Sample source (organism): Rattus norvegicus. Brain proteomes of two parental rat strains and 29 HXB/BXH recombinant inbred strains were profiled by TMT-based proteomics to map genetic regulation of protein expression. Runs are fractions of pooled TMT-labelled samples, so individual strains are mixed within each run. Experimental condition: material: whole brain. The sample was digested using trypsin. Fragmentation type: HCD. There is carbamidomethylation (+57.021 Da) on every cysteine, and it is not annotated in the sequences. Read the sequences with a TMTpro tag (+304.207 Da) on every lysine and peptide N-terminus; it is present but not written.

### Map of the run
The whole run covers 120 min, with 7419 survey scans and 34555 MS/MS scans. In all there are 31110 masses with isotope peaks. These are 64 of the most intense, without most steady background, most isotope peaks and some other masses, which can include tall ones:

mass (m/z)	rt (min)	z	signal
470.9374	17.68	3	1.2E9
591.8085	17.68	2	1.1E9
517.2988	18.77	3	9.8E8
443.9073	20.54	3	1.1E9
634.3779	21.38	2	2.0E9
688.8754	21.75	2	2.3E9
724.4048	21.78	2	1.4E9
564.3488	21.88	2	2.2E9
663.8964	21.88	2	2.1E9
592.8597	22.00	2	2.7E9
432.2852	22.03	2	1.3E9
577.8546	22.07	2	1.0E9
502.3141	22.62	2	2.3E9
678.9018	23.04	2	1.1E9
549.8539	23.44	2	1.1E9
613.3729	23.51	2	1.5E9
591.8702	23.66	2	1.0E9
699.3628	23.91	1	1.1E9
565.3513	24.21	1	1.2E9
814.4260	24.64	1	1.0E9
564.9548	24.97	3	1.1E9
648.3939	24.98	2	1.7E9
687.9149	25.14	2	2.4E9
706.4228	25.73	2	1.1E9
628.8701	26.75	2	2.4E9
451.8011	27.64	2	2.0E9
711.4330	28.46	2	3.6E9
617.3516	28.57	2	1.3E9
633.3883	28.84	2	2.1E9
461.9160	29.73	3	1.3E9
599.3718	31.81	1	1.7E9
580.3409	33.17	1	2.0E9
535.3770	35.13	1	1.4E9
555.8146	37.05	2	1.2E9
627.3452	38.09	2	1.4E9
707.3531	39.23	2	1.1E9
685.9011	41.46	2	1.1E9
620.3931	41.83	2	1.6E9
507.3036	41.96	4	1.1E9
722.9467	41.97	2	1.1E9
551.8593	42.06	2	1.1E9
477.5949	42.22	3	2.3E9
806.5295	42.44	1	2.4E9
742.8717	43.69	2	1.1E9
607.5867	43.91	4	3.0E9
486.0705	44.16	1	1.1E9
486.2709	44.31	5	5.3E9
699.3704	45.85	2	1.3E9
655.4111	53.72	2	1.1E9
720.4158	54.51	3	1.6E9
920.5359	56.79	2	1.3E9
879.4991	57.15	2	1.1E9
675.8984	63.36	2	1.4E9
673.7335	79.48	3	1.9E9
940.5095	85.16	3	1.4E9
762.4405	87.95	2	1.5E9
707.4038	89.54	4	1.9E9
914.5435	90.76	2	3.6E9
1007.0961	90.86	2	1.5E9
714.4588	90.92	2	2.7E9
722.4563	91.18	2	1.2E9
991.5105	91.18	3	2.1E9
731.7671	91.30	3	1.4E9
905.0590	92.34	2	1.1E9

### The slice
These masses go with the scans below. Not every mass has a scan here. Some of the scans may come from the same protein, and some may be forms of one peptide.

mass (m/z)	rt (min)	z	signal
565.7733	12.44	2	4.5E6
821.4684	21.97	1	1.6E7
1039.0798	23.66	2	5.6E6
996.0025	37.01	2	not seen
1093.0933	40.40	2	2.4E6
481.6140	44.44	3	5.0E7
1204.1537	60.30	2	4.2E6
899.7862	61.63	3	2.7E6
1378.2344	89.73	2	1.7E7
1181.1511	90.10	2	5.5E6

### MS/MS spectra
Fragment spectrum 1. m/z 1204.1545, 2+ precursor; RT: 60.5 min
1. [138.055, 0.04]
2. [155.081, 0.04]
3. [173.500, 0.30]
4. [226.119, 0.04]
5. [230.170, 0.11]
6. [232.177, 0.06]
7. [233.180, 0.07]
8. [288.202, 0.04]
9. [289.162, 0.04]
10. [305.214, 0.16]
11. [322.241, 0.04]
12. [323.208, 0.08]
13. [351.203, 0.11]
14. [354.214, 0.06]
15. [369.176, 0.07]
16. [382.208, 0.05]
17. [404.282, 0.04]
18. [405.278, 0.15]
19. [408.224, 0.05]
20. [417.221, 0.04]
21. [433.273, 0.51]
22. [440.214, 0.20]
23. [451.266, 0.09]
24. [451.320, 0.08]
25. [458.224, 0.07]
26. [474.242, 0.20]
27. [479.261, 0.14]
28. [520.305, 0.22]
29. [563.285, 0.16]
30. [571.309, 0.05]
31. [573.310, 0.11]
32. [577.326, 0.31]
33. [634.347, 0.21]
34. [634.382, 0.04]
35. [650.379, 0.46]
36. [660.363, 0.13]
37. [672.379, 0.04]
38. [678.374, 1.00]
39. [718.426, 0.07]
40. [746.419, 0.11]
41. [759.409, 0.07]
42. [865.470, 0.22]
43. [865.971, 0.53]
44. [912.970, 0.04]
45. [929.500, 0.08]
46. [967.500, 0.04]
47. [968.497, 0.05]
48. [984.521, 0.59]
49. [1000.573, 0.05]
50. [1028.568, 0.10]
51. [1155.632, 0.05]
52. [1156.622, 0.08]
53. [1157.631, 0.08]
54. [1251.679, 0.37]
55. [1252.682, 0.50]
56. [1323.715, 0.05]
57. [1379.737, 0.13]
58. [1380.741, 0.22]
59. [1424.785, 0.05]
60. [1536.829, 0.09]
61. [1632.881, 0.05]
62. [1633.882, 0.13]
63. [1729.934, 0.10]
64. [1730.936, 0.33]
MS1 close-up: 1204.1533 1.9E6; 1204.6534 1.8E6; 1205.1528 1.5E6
Ion assignments: [(289.162, "y3 +GGR"), (417.221, "y5 +GA"), (474.242, "y6 +G"), (573.310, "y7 +V"), (672.379, "y8 +V"), (759.409, "y9 +S"), (984.521, "y12 +PGA"), (1251.679, "y15 +PGI"), (1379.737, "y17 +GA"), (1632.881, "y20 +PGV"), (1729.934, "y21 +P"), (865.470, "y21 2+"), (433.273, "b1 +Q"), (520.305, "b2 +S"), (577.326, "b3 +G"), (678.374, "b4 +T"), (929.500, "b7 +PPG"), (1028.568, "b8 +V"), (1156.622, "b10 +GA"), (967.500, "y12-NH3"), (660.363, "b4-H2O"), (405.278, "a1"), (650.379, "a4"), (1000.573, "a8"), (155.081, "int(PG)"), (226.119, "int(GAP)"), (351.203, "int(PPGV)"), (382.208, "int(PGVGA)"), (408.224, "int(PPGVG)"), (479.261, "int(PPGVGA)"), (305.214, "whole tag"), (968.497, "y12-NH3 isotope"), (1157.631, "b10 isotope"), (1252.682, "y15 isotope"), (1380.741, "y17 isotope")]
Candidates, best first:
  QSGTPPGVGAPGIPGASVVGGAGGR (prob. 0.99)
From: RAB11-binding protein RELCH (Relch, A0A8I6ARP7)

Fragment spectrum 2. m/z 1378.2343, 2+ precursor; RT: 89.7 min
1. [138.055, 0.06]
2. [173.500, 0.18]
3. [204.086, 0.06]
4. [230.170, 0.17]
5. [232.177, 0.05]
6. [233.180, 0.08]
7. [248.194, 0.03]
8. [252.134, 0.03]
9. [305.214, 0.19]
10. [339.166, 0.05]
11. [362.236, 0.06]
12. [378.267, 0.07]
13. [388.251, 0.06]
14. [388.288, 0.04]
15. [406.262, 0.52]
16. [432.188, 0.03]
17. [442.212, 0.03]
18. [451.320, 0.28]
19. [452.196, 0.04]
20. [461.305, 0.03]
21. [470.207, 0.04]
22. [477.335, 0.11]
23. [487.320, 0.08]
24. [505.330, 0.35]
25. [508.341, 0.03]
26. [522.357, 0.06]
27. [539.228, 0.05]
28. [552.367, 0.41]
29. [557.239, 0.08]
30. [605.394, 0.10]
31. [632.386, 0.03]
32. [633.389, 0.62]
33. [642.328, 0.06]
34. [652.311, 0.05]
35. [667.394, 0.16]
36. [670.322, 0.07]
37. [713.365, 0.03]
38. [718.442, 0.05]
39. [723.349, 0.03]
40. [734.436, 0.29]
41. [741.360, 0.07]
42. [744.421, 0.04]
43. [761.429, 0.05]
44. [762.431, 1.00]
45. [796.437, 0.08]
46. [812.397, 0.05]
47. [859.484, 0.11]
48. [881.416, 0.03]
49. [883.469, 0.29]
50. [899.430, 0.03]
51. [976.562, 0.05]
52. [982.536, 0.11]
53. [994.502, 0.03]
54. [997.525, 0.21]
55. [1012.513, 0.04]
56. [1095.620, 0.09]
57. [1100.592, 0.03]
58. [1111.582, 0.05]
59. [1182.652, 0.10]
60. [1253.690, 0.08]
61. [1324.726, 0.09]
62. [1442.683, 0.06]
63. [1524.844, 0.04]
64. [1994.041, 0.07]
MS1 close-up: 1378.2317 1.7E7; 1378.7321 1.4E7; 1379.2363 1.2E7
Ion assignments: [(451.320, "y1 +K"), (552.367, "y2 +T"), (667.394, "y3 +D"), (796.437, "y4 +E"), (883.469, "y5 +S"), (982.536, "y6 +V"), (1095.620, "y7 +L"), (1182.652, "y8 +S"), (1253.690, "y9 +A"), (1324.726, "y10 +A"), (1524.844, "y12 +SI"), (1994.041, "y17"), (997.525, "y17 2+"), (406.262, "b1 +T"), (505.330, "b2 +V"), (633.389, "b3 +Q"), (762.431, "b4 +E"), (859.484, "b5 +P"), (1100.592, "b8 +PGS"), (487.320, "b2-H2O"), (744.421, "b4-H2O"), (378.267, "a1"), (477.335, "a2"), (605.394, "a3"), (734.436, "a4"), (252.134, "int(PPG)"), (339.166, "int(PPGS)"), (470.207, "int(PPGSM)"), (557.239, "int(PPGSMS)"), (305.214, "whole tag")]
Candidates, best first:
  TVQEPPGSMSIAASLVSEDTK (prob. 0.99)
From: RAB11-binding protein RELCH (Relch, A0A8I6ARP7)

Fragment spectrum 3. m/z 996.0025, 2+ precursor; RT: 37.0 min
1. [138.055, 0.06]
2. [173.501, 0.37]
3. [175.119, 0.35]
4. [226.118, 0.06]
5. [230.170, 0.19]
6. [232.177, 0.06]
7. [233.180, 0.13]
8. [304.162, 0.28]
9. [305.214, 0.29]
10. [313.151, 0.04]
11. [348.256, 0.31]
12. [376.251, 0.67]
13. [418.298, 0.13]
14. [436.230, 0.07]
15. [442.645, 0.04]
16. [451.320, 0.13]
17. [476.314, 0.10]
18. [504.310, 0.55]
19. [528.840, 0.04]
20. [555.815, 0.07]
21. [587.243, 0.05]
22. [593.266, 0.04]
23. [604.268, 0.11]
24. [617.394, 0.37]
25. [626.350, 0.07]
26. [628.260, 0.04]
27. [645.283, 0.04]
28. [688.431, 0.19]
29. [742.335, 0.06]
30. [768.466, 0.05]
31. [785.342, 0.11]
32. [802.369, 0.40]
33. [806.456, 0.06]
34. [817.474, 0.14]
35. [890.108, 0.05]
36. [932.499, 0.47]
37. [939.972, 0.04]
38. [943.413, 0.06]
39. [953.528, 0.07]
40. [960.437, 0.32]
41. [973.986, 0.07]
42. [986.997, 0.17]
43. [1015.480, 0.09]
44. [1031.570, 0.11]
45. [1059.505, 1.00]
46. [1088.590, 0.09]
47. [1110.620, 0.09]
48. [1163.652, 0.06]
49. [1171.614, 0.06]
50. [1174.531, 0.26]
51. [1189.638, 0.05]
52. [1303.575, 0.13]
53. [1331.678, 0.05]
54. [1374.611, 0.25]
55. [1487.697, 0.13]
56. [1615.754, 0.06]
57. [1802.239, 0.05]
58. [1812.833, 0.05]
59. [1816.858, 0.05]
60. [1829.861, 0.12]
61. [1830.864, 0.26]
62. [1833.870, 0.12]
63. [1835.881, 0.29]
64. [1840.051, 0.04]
Ion assignments: [(175.119, "y1 +R"), (304.162, "y2 +E"), (604.268, "y6"), (802.369, "y8 +PT"), (960.437, "y10 +GT"), (1059.505, "y11 +V"), (1174.531, "y12 +D"), (1303.575, "y13 +E"), (1374.611, "y14 +A"), (1487.697, "y15 +L"), (1615.754, "y16 +Q"), (376.251, "b1 +A"), (504.310, "b2 +Q"), (617.394, "b3 +L"), (688.431, "b4 +A"), (817.474, "b5 +E"), (932.499, "b6 +D"), (1031.570, "b7 +V"), (1088.590, "b8 +G"), (1189.638, "b9 +T"), (587.243, "y6-NH3"), (785.342, "y8-NH3"), (943.413, "y10-NH3"), (348.256, "a1"), (476.314, "a2"), (986.997, "parent-H2O 2+"), (313.151, "int(PTGG)"), (305.214, "whole tag")]
Candidates, best first:
  AQLAEDVGTPTGGGEER (prob. 0.99)
From: pantothenate kinase (Pank1, A0A8I5ZUU2)

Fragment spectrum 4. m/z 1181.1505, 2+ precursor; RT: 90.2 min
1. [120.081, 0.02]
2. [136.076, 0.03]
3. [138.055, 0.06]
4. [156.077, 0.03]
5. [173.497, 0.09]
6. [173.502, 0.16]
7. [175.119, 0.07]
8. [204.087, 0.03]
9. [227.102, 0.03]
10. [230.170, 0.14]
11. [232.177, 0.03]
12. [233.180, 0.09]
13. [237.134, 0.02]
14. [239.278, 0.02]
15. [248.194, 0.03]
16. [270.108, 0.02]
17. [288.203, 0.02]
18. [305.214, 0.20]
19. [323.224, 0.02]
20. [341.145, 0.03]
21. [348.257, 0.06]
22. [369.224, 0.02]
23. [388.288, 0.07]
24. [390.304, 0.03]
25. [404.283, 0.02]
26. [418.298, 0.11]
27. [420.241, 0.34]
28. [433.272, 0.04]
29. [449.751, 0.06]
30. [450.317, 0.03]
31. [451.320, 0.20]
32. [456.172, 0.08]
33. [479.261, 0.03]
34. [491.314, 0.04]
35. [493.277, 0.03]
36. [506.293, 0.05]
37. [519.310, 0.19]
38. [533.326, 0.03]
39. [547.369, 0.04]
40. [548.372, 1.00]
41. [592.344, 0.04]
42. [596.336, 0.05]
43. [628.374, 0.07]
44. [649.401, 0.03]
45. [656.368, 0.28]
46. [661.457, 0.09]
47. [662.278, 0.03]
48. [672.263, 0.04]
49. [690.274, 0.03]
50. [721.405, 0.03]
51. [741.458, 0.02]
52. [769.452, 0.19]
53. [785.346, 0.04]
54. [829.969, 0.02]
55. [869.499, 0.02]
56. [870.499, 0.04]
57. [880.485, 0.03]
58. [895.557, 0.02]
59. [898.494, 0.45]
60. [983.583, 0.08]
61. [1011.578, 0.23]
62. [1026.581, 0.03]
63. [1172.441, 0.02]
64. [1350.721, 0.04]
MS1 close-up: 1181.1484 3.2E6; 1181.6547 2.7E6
Ion assignments: [(451.320, "y1 +K"), (548.372, "y2 +P"), (661.457, "y3 +I"), (895.557, "y5 +SF"), (1350.721, "y10"), (420.241, "b1 +D"), (519.310, "b2 +V"), (656.368, "b3 +H"), (769.452, "b4 +L"), (898.494, "b5 +E"), (1011.578, "b6 +I"), (880.485, "b5-H2O"), (491.314, "a2"), (628.374, "a3"), (741.458, "a4"), (870.499, "a5"), (983.583, "a6"), (237.134, "int(VH)"), (270.108, "int(PDG)"), (341.145, "int(PDGA)"), (456.172, "int(PDGAD)"), (479.261, "int(VHLE)"), (493.277, "int(HLEI)"), (120.081, "Imm-F"), (305.214, "whole tag")]
Candidates, best first:
  DVHLEIPDGADSFIPK (prob. 0.99)
From: RAB11-binding protein RELCH (Relch, A0A8I6ARP7)

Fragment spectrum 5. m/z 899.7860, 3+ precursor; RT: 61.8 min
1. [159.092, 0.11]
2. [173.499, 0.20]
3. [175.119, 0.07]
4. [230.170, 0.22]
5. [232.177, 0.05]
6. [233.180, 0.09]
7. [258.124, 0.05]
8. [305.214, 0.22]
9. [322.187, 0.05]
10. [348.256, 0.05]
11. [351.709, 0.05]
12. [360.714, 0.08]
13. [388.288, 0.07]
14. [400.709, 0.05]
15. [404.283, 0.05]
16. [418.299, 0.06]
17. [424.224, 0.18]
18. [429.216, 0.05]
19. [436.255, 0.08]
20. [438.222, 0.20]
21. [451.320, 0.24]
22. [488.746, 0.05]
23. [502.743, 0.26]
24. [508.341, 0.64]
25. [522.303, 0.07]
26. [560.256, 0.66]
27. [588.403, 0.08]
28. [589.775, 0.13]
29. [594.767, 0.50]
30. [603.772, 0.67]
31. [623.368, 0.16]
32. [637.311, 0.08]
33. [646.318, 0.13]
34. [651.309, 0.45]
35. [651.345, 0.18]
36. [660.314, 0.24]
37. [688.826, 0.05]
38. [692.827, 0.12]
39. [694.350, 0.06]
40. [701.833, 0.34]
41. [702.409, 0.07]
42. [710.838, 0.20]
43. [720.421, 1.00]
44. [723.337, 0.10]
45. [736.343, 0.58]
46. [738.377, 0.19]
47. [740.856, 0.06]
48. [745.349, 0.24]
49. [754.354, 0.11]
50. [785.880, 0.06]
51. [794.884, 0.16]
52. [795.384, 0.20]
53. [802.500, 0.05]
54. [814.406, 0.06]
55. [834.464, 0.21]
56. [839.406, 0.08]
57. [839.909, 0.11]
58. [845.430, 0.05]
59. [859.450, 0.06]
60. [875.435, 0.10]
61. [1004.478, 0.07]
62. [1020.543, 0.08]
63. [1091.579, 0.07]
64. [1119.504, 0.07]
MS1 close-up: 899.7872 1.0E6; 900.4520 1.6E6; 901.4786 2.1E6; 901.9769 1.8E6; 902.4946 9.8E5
Ion assignments: [(451.320, "y1 +K"), (508.341, "y2 +G"), (623.368, "y3 +D"), (720.421, "y4 +P"), (360.714, "y4 2+"), (834.464, "y5 +N"), (1020.543, "y6 +W"), (1091.579, "y7 +A"), (436.255, "b1 +M"), (651.345, "b3 +SQ"), (738.377, "b4 +S"), (875.435, "b5 +H"), (438.222, "b5 2+"), (1004.478, "b6 +E"), (502.743, "b6 2+"), (1119.504, "b7 +D"), (560.256, "b7 2+"), (603.772, "b8 2+ +S"), (660.314, "b9 2+ +L"), (710.838, "b10 2+ +T"), (754.354, "b11 2+ +S"), (839.406, "b13 2+ +VA"), (702.409, "y4-H2O"), (351.709, "y4-H2O 2+"), (429.216, "b5-H2O 2+"), (594.767, "b8-H2O 2+"), (651.309, "b9-H2O 2+"), (701.833, "b10-H2O 2+"), (745.349, "b11-H2O 2+"), (794.884, "b12-H2O 2+"), (258.124, "int(AW)"), (159.092, "Imm-W"), (305.214, "whole tag"), (795.384, "b12-H2O 2+ isotope"), (839.909, "b13 2+ isotope")]
Candidates, best first:
  MSQSHEDSLTSVAWNPDGK (prob. 0.99)
From: WD repeat-containing protein 26 (Wdr26, F1LTR1)

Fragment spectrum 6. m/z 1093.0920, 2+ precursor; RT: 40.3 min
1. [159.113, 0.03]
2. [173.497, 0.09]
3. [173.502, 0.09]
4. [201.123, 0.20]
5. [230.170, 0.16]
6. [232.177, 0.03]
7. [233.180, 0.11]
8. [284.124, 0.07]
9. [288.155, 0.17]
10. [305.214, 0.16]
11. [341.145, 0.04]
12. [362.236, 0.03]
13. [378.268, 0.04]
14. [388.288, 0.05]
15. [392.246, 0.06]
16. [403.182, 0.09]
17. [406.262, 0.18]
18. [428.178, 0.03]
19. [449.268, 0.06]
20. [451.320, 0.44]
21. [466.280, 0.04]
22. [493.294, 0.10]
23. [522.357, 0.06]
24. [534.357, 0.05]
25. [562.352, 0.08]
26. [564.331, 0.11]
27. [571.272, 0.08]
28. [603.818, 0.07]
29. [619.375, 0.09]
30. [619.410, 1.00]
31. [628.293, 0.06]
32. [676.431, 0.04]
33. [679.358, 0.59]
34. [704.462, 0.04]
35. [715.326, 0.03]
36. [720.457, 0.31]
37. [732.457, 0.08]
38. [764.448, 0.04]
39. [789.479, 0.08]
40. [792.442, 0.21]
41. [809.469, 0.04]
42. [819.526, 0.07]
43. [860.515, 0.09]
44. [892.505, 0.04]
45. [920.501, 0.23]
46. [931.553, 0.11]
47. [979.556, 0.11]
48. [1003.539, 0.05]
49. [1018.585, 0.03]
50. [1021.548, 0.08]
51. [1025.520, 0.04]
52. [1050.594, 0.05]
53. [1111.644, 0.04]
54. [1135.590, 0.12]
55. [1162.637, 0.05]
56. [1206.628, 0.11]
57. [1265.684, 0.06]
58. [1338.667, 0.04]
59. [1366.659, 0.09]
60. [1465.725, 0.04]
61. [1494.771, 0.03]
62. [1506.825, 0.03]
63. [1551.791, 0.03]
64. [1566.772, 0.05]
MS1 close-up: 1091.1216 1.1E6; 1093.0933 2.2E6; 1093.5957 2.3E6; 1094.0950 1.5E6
Ion assignments: [(451.320, "y1 +K"), (522.357, "y2 +A"), (619.410, "y3 +P"), (720.457, "y4 +T"), (819.526, "y5 +V"), (979.556, "y6 +C"), (1050.594, "y7 +A"), (1265.684, "y9 +TN"), (1506.825, "y11 +LQ"), (406.262, "b1 +T"), (493.294, "b2 +S"), (564.331, "b3 +A"), (679.358, "b4 +D"), (792.442, "b5 +L"), (920.501, "b6 +Q"), (1021.548, "b7 +T"), (1135.590, "b8 +N"), (1206.628, "b9 +A"), (1366.659, "b10 +C"), (1465.725, "b11 +V"), (1566.772, "b12 +T"), (1003.539, "b7-H2O"), (378.268, "a1"), (764.448, "a5"), (892.505, "a6"), (1338.667, "a10"), (201.123, "int(VT)"), (305.214, "whole tag")]
Candidates, best first:
  TSADLQTNACVTPAK (prob. 0.99)
From: Arsenite methyltransferase (As3mt, Q8VHT6)

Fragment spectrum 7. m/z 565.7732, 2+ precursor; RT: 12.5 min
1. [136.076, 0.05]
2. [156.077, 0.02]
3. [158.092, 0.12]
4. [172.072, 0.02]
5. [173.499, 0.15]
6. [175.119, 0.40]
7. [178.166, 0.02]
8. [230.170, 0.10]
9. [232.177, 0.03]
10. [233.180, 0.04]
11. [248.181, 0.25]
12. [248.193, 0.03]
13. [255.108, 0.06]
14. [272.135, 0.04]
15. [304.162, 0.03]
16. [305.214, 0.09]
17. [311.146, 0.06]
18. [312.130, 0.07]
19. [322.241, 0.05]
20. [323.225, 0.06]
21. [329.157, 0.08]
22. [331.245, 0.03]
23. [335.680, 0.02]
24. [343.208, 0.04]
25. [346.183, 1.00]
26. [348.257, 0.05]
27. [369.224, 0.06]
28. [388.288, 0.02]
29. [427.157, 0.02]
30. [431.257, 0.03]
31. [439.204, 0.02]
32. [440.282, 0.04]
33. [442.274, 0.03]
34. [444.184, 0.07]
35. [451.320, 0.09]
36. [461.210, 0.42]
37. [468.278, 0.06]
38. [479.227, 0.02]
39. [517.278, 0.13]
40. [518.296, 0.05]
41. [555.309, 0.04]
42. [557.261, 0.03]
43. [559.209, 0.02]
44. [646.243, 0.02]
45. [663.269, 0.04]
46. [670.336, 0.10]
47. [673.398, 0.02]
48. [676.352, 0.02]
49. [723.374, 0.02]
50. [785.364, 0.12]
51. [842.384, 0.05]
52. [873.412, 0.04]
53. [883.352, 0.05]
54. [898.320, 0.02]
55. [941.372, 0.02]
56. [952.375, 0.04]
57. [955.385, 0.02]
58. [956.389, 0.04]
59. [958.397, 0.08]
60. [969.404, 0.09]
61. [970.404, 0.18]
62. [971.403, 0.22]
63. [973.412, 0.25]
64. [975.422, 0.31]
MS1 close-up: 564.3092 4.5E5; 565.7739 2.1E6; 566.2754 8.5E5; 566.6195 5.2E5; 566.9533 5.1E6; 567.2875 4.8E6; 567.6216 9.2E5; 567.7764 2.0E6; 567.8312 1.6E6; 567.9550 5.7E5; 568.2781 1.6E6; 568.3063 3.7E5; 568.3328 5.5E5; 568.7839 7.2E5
Ion assignments: [(175.119, "y1 +R"), (346.183, "y3 +GN"), (461.210, "y4 +D"), (663.269, "y6 +SD"), (468.278, "b1 +Y"), (555.309, "b2 +S"), (670.336, "b3 +D"), (785.364, "b4 +D"), (842.384, "b5 +G"), (158.092, "y1-NH3"), (272.135, "y2-NH3"), (329.157, "y3-NH3"), (444.184, "y4-NH3"), (559.209, "y5-NH3"), (646.243, "y6-NH3"), (440.282, "a1"), (557.261, "parent-NH3 2+"), (172.072, "int(GN)"), (136.076, "Imm-Y"), (305.214, "whole tag")]
Candidates, best first:
  YSDDGNR (prob. 0.98)
From: RAB11-binding protein RELCH (Relch, A0A8I6ARP7)

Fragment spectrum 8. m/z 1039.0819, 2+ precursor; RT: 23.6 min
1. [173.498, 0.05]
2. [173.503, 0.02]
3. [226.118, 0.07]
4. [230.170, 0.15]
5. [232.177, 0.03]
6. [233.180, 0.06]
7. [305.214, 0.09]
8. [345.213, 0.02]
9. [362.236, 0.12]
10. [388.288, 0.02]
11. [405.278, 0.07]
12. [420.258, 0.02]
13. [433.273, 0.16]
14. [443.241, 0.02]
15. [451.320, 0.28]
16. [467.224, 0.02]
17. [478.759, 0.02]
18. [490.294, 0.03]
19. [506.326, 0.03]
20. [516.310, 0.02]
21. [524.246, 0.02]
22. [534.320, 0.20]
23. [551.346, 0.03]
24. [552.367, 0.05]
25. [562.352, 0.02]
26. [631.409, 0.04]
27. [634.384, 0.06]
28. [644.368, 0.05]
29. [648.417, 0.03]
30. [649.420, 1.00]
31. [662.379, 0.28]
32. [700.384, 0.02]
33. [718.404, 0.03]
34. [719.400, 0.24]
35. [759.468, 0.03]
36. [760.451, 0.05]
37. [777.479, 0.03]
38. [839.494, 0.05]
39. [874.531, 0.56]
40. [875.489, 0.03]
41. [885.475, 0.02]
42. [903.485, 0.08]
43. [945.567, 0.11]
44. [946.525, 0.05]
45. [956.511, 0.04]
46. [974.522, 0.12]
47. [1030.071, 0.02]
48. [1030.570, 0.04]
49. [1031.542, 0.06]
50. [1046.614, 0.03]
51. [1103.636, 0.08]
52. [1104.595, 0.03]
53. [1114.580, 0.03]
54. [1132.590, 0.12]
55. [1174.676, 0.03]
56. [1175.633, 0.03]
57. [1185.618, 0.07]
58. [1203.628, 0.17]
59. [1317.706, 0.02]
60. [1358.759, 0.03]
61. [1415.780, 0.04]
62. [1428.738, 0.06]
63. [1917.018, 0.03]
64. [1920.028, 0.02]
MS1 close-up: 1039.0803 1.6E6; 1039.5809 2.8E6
Ion assignments: [(451.320, "y1 +K"), (552.367, "y2 +T"), (649.420, "y3 +P"), (777.479, "y4 +Q"), (874.531, "y5 +P"), (945.567, "y6 +A"), (1046.614, "y7 +T"), (1103.636, "y8 +G"), (1174.676, "y9 +A"), (1358.759, "y11 +PS"), (1415.780, "y12 +G"), (362.236, "b1 +G"), (433.273, "b2 +A"), (534.320, "b3 +T"), (662.379, "b4 +Q"), (719.400, "b5 +G"), (903.485, "b7 +PS"), (974.522, "b8 +A"), (1031.542, "b9 +G"), (1132.590, "b10 +T"), (1203.628, "b11 +A"), (1428.738, "b13 +PQ"), (631.409, "y3-H2O"), (759.468, "y4-H2O"), (760.451, "y4-NH3"), (516.310, "b3-H2O"), (644.368, "b4-H2O"), (885.475, "b7-H2O"), (956.511, "b8-H2O"), (1114.580, "b10-H2O"), (1185.618, "b11-H2O"), (405.278, "a2"), (506.326, "a3"), (634.384, "a4"), (875.489, "a7"), (946.525, "a8"), (1104.595, "a10"), (1175.633, "a11"), (1030.071, "parent-H2O 2+"), (1030.570, "parent-NH3 2+"), (226.118, "int(PQ)"), (305.214, "whole tag")]
Candidates, best first:
  GATQGPSAGTAPQPTK (prob. 0.99)
From: Zinc finger protein 830 (Znf830, Q3MHS2)

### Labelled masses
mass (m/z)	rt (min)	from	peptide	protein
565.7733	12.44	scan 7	YSDDGNR	Relch
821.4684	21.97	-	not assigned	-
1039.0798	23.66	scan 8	GATQGPSAGTAPQPTK	Znf830
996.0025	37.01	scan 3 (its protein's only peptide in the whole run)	AQLAEDVGTPTGGGEER	Pank1 (rests on one peptide)
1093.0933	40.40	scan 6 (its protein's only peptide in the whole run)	TSADLQTNACVTPAK	As3mt (rests on one peptide)
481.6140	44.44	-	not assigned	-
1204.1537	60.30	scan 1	QSGTPPGVGAPGIPGASVVGGAGGR	Relch
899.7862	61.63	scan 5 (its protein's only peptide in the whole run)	MSQSHEDSLTSVAWNPDGK	Wdr26 (rests on one peptide)
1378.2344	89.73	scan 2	TVQEPPGSMSIAASLVSEDTK	Relch
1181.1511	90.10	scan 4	DVHLEIPDGADSFIPK	Relch

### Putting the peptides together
- Scans 1, 2, 4 and 7: 4 peptides of RAB11-binding protein RELCH (Relch, A0A8I6ARP7). These scans cover residues 140-164, 192-198, 437-452 and 1173-1193 of its 1218 residues.